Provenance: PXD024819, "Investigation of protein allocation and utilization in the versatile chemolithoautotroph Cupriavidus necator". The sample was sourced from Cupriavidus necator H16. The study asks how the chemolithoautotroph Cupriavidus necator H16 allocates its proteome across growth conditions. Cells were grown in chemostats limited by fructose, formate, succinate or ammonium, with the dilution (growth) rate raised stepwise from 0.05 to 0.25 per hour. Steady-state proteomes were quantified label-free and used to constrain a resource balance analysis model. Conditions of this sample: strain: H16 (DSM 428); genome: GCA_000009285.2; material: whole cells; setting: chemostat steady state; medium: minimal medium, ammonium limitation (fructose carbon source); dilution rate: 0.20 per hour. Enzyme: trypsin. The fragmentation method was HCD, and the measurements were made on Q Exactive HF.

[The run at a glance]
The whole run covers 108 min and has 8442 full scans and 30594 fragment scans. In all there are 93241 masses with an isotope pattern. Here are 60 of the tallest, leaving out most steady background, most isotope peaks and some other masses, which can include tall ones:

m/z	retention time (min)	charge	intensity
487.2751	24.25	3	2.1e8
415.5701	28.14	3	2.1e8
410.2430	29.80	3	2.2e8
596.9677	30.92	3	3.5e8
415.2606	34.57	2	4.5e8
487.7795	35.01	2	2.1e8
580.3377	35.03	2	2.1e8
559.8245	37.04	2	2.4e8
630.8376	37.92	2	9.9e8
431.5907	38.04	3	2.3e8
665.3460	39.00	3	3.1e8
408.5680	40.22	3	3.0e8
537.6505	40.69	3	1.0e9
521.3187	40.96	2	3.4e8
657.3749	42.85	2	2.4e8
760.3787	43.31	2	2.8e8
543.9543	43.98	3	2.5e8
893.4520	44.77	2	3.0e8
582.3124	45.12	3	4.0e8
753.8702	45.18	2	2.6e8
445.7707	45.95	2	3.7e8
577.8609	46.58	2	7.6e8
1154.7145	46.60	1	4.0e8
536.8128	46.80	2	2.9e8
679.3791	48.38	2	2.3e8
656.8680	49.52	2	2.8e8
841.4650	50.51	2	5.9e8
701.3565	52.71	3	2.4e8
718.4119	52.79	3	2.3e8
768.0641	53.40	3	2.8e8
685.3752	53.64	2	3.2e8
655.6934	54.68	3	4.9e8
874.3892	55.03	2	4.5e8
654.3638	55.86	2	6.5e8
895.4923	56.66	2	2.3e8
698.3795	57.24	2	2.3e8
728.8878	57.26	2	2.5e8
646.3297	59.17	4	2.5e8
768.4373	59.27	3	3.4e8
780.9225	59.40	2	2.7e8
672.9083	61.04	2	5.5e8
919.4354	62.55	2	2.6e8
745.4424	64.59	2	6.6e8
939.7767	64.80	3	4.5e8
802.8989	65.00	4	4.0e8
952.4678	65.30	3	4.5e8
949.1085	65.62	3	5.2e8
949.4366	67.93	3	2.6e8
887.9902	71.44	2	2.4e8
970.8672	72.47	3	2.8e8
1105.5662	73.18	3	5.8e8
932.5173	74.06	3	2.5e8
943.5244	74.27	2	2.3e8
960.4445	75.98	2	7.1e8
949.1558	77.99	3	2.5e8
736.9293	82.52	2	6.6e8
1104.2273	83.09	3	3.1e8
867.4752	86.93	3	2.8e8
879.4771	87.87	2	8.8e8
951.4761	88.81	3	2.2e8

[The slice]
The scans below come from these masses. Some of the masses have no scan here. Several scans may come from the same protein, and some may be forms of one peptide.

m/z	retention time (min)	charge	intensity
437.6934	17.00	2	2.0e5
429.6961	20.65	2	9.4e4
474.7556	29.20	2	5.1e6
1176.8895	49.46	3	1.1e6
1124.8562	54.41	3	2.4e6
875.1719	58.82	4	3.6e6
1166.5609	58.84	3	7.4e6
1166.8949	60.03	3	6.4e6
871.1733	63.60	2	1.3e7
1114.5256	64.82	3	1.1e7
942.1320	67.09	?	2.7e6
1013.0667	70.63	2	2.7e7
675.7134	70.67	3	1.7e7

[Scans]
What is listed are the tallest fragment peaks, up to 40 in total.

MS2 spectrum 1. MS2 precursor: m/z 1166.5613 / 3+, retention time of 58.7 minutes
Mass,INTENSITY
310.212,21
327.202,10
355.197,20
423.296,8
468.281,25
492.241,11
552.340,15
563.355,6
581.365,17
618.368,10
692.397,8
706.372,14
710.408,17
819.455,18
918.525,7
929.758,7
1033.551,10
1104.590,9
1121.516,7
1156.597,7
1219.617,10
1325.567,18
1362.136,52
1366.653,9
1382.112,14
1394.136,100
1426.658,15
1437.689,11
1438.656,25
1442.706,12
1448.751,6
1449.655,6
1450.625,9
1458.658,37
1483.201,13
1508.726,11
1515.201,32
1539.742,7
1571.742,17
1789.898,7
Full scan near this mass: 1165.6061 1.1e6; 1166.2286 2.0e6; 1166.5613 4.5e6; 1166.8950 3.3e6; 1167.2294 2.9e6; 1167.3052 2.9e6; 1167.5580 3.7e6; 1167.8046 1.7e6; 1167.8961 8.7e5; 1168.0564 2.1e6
Labelled peaks: 1394.14 is y(25)++, 1362.14 is y(25)-CH4SO++, 1458.66 is y(26)++, 1515.20 is y(27)++, 468.28 is b(5)+, 310.21 is internal-PVL, 355.20 is b(4)+, 1571.74 is y(28)++, 581.37 is b(6)+, 710.41 is b(7)+, 552.34 is internal-PVLLE, 1426.66 is y(26)-CH4SO++, 1483.20 is y(27)-CH4SO++, 1442.71 is y(13)+, 618.37 is y(5)+, 327.20 is a(4)+, 423.30 is internal-PVLL, 692.40 is b(7)-H2O+, 1121.52 is y(20)++, 1539.74 is y(28)-CH4SO++, 1449.66 is y(26)-H2O++, 563.36 is b(6)-H2O+
Rank 1: ASPVLLEPMM[Oxidation]AVEVETPEDYTGTVMGDLSSRR via the M+1 peak
ID confidence: 0.50
Also possible: ASPVLLEPM[Oxidation]MAVEVETPEDYTGTVMGDLSSRR via the M+1 peak (prob. 0.40)
From: Elongation factor G (fusA, Q0K611)

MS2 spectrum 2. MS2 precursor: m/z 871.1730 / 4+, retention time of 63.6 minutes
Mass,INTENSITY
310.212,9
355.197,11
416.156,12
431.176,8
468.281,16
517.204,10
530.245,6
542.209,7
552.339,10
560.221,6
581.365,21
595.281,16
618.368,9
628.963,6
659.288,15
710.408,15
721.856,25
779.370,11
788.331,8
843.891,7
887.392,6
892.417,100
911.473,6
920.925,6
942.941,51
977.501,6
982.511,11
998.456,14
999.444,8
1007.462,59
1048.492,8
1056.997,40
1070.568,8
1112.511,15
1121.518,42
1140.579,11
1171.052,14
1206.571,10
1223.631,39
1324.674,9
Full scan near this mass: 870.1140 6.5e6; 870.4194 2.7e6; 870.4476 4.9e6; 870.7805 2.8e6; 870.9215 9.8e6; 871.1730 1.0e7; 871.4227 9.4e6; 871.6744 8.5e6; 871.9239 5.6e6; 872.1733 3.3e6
Labelled peaks: 892.42 is y(16)++, 1007.46 is y(18)++, 942.94 is y(17)++, 1121.52 is y(20)++, 1057.00 is y(19)++, 721.86 is y(13)++, 581.37 is b(6)+, 595.28 is y(16)+++, 468.28 is b(5)+, 659.29 is internal-PMMAVE, 710.41 is b(7)+, 1112.51 is y(20)-H2O++, 998.46 is y(18)-H2O++, 1171.05 is y(21)++, 779.37 is y(14)++, 1140.58 is b(11)+, 355.20 is b(4)+, 552.34 is internal-PVLLE, 1206.57 is y(22)++, 618.37 is y(5)+, 310.21 is internal-PVL, 431.18 is internal-PMMA, 1048.49 is y(19)-NH3++, 843.89 is y(15)++, 530.25 is internal-PMMAV, 628.96 is y(17)+++
Rank 1: ASPVLLEPMMAVEVETPEDYTGTVMGDLSSRR via the M+1 peak
ID confidence: 0.90
Also possible: none in contention
From: Elongation factor G (fusA, Q0K611)

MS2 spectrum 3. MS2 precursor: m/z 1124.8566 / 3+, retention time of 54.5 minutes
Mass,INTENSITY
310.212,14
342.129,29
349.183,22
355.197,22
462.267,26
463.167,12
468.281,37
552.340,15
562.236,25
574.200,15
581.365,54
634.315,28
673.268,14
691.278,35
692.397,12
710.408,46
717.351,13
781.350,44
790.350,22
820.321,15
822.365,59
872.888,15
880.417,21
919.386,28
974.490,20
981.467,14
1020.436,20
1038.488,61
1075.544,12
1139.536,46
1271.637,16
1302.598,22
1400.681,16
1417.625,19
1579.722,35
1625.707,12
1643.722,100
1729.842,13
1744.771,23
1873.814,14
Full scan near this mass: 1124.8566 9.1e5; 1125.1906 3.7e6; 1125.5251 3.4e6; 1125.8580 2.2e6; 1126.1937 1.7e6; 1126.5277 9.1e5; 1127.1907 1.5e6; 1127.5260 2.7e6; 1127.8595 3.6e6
Labelled peaks: 1643.72 is y(15)+, 1038.49 is y(10)+, 822.37 is y(15)++, 581.37 is b(6)+, 1139.54 is y(11)+, 710.41 is b(7)+, 781.35 is y(7)+, 468.28 is b(5)+, 1579.72 is y(15)-CH4SO+, 691.28 is internal-PMM[Dioxidation]AVE, 342.13 is internal-PED, 634.32 is y(6)+, 462.27 is y(4)+, 562.24 is internal-PMM[Dioxidation]AV, 1744.77 is y(16)+, 1302.60 is y(12)+, 355.20 is b(4)+, 349.18 is y(3)+, 880.42 is y(8)+, 974.49 is y(10)-CH4SO+, 1417.63 is y(13)+, 1271.64 is b(12)+, 1400.68 is b(13)+, 872.89 is y(16)++, 552.34 is internal-PVLLE, 310.21 is internal-PVL, 1873.81 is y(17)+, 981.47 is y(9)+, 717.35 is y(7)-CH4SO+, 1729.84 is b(16)+, 463.17 is internal-PMM[Dioxidation]A, 1075.54 is y(11)-CH4SO+, 692.40 is b(7)-H2O+, 1625.71 is y(15)-H2O+
Rank 1: ASPVLLEPMM[Dioxidation]AVEVETPEDYTGTVM[Oxidation]GDLSSR
ID confidence: 0.50
Also possible: ASPVLLEPM[Dioxidation]MAVEVETPEDYTGTVM[Oxidation]GDLSSR (prob. 0.35)
From: Elongation factor G (fusA, Q0K611)

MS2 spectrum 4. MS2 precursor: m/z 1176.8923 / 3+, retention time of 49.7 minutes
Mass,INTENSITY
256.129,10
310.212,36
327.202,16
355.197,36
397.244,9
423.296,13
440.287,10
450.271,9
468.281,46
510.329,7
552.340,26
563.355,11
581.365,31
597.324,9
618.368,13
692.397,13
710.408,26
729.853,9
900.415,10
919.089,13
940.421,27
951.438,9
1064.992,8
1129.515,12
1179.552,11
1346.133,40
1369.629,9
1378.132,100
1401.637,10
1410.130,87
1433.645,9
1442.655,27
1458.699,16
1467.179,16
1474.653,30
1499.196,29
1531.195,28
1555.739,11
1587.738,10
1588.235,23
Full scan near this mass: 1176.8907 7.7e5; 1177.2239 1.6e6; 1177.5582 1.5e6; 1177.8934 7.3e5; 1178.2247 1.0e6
Labelled peaks: 1378.13 is y(25)-CH4SO++, 1410.13 is y(25)++, 468.28 is b(5)+, 310.21 is internal-PVL, 355.20 is b(4)+, 581.37 is b(6)+, 1474.65 is y(26)++, 1499.20 is y(27)-CH4SO++, 1531.20 is y(27)++, 1442.66 is y(26)-CH4SO++, 552.34 is internal-PVLLE, 710.41 is b(7)+, 1588.24 is y(28)++ iso1, 1458.70 is y(13)+, 327.20 is a(4)+, 618.37 is y(5)+, 692.40 is b(7)-H2O+, 423.30 is internal-PVLL, 1129.52 is y(20)++, 563.36 is b(6)-H2O+, 1555.74 is y(28)-CH4SO++, 440.29 is a(5)+, 900.42 is y(16)++, 1587.74 is y(28)++, 256.13 is b(3)+, 450.27 is b(5)-H2O+, 729.85 is y(13)++, 397.24 is internal-SPVL, 1064.99 is y(19)++
Rank 1: ASPVLLEPMM[Dioxidation]AVEVETPEDYTGTVM[Oxidation]GDLSSRR
ID confidence: 0.25
Also possible: ASPVLLEPM[Dioxidation]MAVEVETPEDYTGTVM[Oxidation]GDLSSRR (prob. 0.15)
From: Elongation factor G (fusA, Q0K611), if the peptide is right

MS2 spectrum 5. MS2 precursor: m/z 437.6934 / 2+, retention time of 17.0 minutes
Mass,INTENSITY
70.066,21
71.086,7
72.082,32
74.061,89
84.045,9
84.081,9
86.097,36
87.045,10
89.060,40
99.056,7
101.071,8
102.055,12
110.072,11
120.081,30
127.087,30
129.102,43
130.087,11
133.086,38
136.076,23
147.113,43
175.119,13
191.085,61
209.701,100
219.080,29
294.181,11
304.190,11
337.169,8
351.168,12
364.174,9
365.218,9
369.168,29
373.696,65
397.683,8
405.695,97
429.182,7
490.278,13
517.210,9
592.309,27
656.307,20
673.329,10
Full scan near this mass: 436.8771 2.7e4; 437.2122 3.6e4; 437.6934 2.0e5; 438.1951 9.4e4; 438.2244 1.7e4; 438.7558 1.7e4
Labelled peaks: 405.70 is p-CH4SO++, 191.09 is a(2)+, 147.11 is y(1)+, 129.10 is y(1)-H2O+, 120.08 is imm(F), 219.08 is b(2)+, 592.31 is y(6)-CH4SO+, 656.31 is y(6)+, 294.18 is y(2)+, 130.09 is y(1)-NH3+, 365.22 is y(3)+, 517.21 is b(6)-CH4SO+, 84.08 is imm(K-NH3), 364.17 is y(7)++, 429.18 is p-NH3++
Rank 1: M[Oxidation]AGSM[Oxidation]AFK
ID confidence: 0.99
Also possible: none in contention
From: Elongation factor G (fusA, Q0K611)

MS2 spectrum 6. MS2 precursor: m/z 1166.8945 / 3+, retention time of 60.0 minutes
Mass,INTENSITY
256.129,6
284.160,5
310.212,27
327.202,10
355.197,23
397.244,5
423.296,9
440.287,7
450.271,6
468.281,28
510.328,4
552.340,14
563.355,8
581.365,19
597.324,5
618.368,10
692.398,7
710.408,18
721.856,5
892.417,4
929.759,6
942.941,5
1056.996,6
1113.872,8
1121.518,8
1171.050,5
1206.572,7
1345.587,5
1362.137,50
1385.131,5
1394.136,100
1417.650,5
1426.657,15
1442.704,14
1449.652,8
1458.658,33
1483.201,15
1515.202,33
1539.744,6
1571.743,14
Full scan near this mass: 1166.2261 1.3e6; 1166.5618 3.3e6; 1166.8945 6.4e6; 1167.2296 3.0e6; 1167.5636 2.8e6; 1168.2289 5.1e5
Labelled peaks: 1394.14 is y(25)++, 1362.14 is y(25)-CH4SO++, 1458.66 is y(26)++, 1515.20 is y(27)++, 468.28 is b(5)+, 310.21 is internal-PVL, 355.20 is b(4)+, 581.37 is b(6)+, 710.41 is b(7)+, 1426.66 is y(26)-CH4SO++, 1483.20 is y(27)-CH4SO++, 1571.74 is y(28)++, 552.34 is internal-PVLLE, 1442.70 is y(13)+, 327.20 is a(4)+, 618.37 is y(5)+, 423.30 is internal-PVLL, 1449.65 is y(26)-H2O++, 563.36 is b(6)-H2O+, 1121.52 is y(20)++, 692.40 is b(7)-H2O+, 1206.57 is y(22)++, 440.29 is a(5)+, 256.13 is b(3)+, 450.27 is b(5)-H2O+, 1539.74 is y(28)-CH4SO++, 1057.00 is y(19)++, 942.94 is y(17)++, 397.24 is internal-SPVL, 284.16 is internal-SPV, 721.86 is y(13)++, 1171.05 is y(21)++, 1385.13 is y(25)-H2O++, 892.42 is y(16)++
Rank 1: ASPVLLEPMM[Oxidation]AVEVETPEDYTGTVMGDLSSRR via the M+2 peak
ID confidence: 0.50
Also possible: ASPVLLEPM[Oxidation]MAVEVETPEDYTGTVMGDLSSRR via the M+2 peak (prob. 0.40)
From: Elongation factor G (fusA, Q0K611)

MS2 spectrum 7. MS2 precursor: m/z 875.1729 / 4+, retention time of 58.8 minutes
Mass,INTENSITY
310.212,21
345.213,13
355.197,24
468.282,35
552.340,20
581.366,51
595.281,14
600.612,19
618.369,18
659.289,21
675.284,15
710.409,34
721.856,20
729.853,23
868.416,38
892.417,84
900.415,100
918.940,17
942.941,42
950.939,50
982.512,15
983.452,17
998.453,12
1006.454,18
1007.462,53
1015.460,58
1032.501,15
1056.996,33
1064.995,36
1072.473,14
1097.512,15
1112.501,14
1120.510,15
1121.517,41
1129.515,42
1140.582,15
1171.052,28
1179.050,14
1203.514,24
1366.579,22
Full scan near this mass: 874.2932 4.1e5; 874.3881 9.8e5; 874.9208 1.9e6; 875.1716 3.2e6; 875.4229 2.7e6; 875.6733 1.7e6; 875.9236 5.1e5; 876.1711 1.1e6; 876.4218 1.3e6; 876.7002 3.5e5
Labelled peaks: 900.42 is y(16)++, 1015.46 is y(18)++, 581.37 is b(6)+, 950.94 is y(17)++, 1129.52 is y(20)++, 868.42 is y(16)-CH4SO++, 1065.00 is y(19)++, 468.28 is b(5)+, 710.41 is b(7)+, 355.20 is b(4)+, 729.85 is y(13)++, 659.29 is internal-PMMAVE, 310.21 is internal-PVL, 552.34 is internal-PVLLE, 600.61 is y(16)+++, 1006.45 is y(18)-H2O++, 618.37 is y(5)+, 918.94 is y(17)-CH4SO++, 1120.51 is y(20)-H2O++, 1140.58 is b(11)+, 1097.51 is y(20)-CH4SO++, 1179.05 is y(21)++
Rank 1: ASPVLLEPMMAVEVETPEDYTGTVM[Oxidation]GDLSSRR via the M+1 peak
ID confidence: 0.80
Also possible: none in contention
From: Elongation factor G (fusA, Q0K611), if the peptide is right

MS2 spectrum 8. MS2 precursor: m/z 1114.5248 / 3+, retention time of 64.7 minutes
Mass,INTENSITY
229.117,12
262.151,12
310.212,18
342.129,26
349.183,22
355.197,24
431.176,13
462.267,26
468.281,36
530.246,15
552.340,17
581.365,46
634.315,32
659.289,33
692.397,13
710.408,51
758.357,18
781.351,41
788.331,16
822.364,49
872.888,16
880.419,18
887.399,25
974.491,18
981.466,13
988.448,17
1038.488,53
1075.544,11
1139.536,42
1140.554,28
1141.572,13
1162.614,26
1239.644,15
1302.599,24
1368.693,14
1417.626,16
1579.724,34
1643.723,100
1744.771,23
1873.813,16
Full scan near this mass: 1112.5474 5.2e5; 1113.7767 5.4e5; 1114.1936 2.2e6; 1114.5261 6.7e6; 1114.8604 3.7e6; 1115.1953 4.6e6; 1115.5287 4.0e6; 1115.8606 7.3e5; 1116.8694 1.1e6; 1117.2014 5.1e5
Labelled peaks: 1643.72 is y(15)+, 1038.49 is y(10)+, 710.41 is b(7)+, 822.36 is y(15)++, 581.37 is b(6)+, 1139.54 is y(11)+, 781.35 is y(7)+, 468.28 is b(5)+, 1579.72 is y(15)-CH4SO+, 659.29 is internal-PMMAVE, 634.32 is y(6)+, 342.13 is internal-PED, 462.27 is y(4)+, 1302.60 is y(12)+, 355.20 is b(4)+, 1744.77 is y(16)+, 349.18 is y(3)+, 310.21 is internal-PVL, 880.42 is y(8)+, 974.49 is y(10)-CH4SO+, 552.34 is internal-PVLLE, 1417.63 is y(13)+, 872.89 is y(16)++, 1873.81 is y(17)+, 530.25 is internal-PMMAV, 1239.64 is b(12)+, 1368.69 is b(13)+, 692.40 is b(7)-H2O+, 981.47 is y(9)+, 431.18 is internal-PMMA, 229.12 is internal-VE, 262.15 is y(2)+, 1075.54 is y(11)-CH4SO+
Rank 1: ASPVLLEPMMAVEVETPEDYTGTVM[Oxidation]GDLSSR via the M+1 peak
ID confidence: 0.99
Also possible: none in contention
From: Elongation factor G (fusA, Q0K611)

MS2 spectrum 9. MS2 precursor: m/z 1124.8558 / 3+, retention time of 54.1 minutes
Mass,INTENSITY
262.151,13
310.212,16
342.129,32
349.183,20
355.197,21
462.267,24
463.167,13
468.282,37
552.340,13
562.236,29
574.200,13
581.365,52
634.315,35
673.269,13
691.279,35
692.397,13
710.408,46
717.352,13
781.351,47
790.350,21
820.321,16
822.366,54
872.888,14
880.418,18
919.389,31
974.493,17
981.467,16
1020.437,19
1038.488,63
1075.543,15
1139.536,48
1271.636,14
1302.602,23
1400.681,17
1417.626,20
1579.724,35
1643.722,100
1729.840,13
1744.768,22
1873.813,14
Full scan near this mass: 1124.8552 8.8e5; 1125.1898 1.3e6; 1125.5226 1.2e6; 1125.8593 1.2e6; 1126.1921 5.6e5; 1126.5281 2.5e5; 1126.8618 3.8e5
Labelled peaks: 1643.72 is y(15)+, 1038.49 is y(10)+, 822.37 is y(15)++, 581.37 is b(6)+, 1139.54 is y(11)+, 781.35 is y(7)+, 710.41 is b(7)+, 468.28 is b(5)+, 1579.72 is y(15)-CH4SO+, 691.28 is internal-PM[Dioxidation]MAVE, 634.32 is y(6)+, 342.13 is internal-PED, 562.24 is internal-PM[Dioxidation]MAV, 462.27 is y(4)+, 1302.60 is y(12)+, 1744.77 is y(16)+, 355.20 is b(4)+, 349.18 is y(3)+, 1417.63 is y(13)+, 880.42 is y(8)+, 1400.68 is b(13)+, 974.49 is y(10)-CH4SO+, 981.47 is y(9)+, 310.21 is internal-PVL, 1075.54 is y(11)-CH4SO+, 1271.64 is b(12)+, 1873.81 is y(17)+, 872.89 is y(16)++, 552.34 is internal-PVLLE, 262.15 is y(2)+, 717.35 is y(7)-CH4SO+, 692.40 is b(7)-H2O+, 463.17 is internal-PM[Dioxidation]MA, 1729.84 is b(16)+
Rank 1: ASPVLLEPM[Dioxidation]MAVEVETPEDYTGTVM[Oxidation]GDLSSR
ID confidence: 0.45
Also possible: ASPVLLEPMM[Dioxidation]AVEVETPEDYTGTVM[Oxidation]GDLSSR (prob. 0.45)
From: Elongation factor G (fusA, Q0K611)

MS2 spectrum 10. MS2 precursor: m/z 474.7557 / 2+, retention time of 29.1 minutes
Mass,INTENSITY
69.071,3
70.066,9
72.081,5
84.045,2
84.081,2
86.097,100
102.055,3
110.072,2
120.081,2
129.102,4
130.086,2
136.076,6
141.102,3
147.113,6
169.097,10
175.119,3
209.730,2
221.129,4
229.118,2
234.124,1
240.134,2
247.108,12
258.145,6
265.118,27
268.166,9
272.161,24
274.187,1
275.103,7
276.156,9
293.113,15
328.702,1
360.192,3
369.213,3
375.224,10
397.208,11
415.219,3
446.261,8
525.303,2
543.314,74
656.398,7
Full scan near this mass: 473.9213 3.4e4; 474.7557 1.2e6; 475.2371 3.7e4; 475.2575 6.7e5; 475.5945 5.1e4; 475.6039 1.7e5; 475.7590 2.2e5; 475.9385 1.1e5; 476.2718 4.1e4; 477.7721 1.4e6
Labelled peaks: 86.10 is imm(L/I), 543.31 is y(5)+, 265.12 is a(2)+, 272.16 is y(5)++, 293.11 is b(2)+, 397.21 is internal-PAVE, 169.10 is internal-PA, 375.22 is y(3)+, 268.17 is internal-PAV, 276.16 is y(2)+, 70.07 is imm(P), 446.26 is y(4)+, 656.40 is y(6)+, 275.10 is b(2)-H2O+, 147.11 is y(1)+, 136.08 is imm(Y), 258.15 is y(2)-H2O+, 72.08 is imm(V), 129.10 is y(1)-H2O+, 102.06 is a(1)+, 141.10 is internal-PA-CO, 84.05 is imm(E-H2O), 525.30 is y(5)-H2O+, 84.08 is imm(K-NH3), 130.09 is y(1)-NH3+, 229.12 is internal-VE, 328.70 is y(6)++
Rank 1: EYIPAVEK
ID confidence: 0.99
Also possible: none in contention
From: Elongation factor G (fusA, Q0K611)

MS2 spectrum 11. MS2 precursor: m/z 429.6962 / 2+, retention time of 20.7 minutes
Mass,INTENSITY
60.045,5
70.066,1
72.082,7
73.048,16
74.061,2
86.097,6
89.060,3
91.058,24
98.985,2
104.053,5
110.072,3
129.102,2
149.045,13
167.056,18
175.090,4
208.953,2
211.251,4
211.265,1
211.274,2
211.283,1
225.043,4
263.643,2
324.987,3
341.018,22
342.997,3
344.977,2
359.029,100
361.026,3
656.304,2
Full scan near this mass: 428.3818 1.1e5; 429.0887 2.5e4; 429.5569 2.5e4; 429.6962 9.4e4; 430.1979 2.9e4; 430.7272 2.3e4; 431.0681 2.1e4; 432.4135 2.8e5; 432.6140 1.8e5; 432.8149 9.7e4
Labelled peaks: 104.05 is imm(M), 60.05 is imm(S), 175.09 is a(2)+, 129.10 is y(1)-H2O+, 656.30 is y(6)+
Rank 1: MAGSM[Oxidation]AFK
ID confidence: 0.55
Also possible: M[Oxidation]AGSMAFK (prob. 0.05)
From: Elongation factor G (fusA, Q0K611), if the peptide is right

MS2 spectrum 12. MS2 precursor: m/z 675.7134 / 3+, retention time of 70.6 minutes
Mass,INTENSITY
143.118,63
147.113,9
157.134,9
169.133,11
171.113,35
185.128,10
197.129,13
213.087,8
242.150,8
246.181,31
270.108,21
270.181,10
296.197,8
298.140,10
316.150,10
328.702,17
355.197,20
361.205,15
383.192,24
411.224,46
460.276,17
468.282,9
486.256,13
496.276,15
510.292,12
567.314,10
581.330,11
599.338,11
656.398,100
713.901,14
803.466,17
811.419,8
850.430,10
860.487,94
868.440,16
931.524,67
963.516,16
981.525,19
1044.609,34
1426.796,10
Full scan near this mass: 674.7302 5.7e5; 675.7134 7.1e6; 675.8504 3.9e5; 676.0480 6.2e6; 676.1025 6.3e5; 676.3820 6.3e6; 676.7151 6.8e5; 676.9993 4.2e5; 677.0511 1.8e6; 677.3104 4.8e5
Labelled peaks: 656.40 is y(6)+, 860.49 is y(8)+, 931.52 is y(9)+, 143.12 is a(2)+, 411.22 is internal-PVVD, 171.11 is b(2)+, 1044.61 is y(10)+, 246.18 is y(2)+, 383.19 is internal-LPN[Deamidated]G, 270.11 is internal-PN[Deamidated]G, 981.53 is b(10)+, 803.47 is y(7)+, 460.28 is y(4)+, 328.70 is y(6)++, 868.44 is b(9)+, 963.52 is b(10)-H2O+, 496.28 is internal-PN[Deamidated]GIL, 361.21 is y(3)+, 713.90 is y(14)++, 197.13 is internal-PV, 486.26 is b(5)+, 510.29 is internal-PVVDV, 581.33 is b(6)-H2O+, 599.34 is b(6)+, 169.13 is internal-PV-CO, 316.15 is internal-VDT, 567.31 is internal-PN[Deamidated]GILA, 270.18 is b(3)+, 1426.80 is y(14)+, 185.13 is internal-LA, 850.43 is b(9)-H2O+, 298.14 is internal-VDT-H2O, 147.11 is y(1)+, 157.13 is internal-LA-CO, 811.42 is b(8)+, 242.15 is internal-LAG, 296.20 is internal-PVV, 213.09 is internal-PN[Deamidated]
Rank 1: GIVDTLPN[Deamidated]GILAGFPVVDVK
ID confidence: 0.98
Also possible: none in contention
From: Elongation factor G (fusA, Q0K611)

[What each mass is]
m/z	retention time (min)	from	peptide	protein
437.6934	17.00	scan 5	M[Oxidation]AGSM[Oxidation]AFK	fusA
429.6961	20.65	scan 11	MAGSM[Oxidation]AFK (uncertain)	fusA, if the peptide is right
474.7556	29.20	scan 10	EYIPAVEK	fusA
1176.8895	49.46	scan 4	ASPVLLEPMM[Dioxidation]AVEVETPEDYTGTVM[Oxidation]GDLSSRR (only a guess)	fusA, if the peptide is right
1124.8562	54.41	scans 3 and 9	ASPVLLEPMM[Dioxidation]AVEVETPEDYTGTVM[Oxidation]GDLSSR (site uncertain)	fusA
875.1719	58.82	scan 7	ASPVLLEPMMAVEVETPEDYTGTVM[Oxidation]GDLSSRR via the M+1 peak (uncertain)	fusA, if the peptide is right
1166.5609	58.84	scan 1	ASPVLLEPMM[Oxidation]AVEVETPEDYTGTVMGDLSSRR via the M+1 peak (site uncertain)	fusA
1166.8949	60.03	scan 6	ASPVLLEPMM[Oxidation]AVEVETPEDYTGTVMGDLSSRR via the M+2 peak (site uncertain)	fusA
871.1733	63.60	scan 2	ASPVLLEPMMAVEVETPEDYTGTVMGDLSSRR via the M+1 peak	fusA
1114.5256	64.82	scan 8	ASPVLLEPMMAVEVETPEDYTGTVM[Oxidation]GDLSSR via the M+1 peak	fusA
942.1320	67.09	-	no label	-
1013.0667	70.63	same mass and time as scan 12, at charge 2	GIVDTLPN[Deamidated]GILAGFPVVDVK	fusA
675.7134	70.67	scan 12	GIVDTLPN[Deamidated]GILAGFPVVDVK	fusA

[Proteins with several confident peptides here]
- Scans 1, 2, 3, 5, 6, 8, 9, 10 and 12: 5 peptides of Elongation factor G (fusA, Q0K611). These scans cover residues 545-572, 592-599 and 605-636 of its 702 residues. Scans 4, 7 and 11 may belong here too.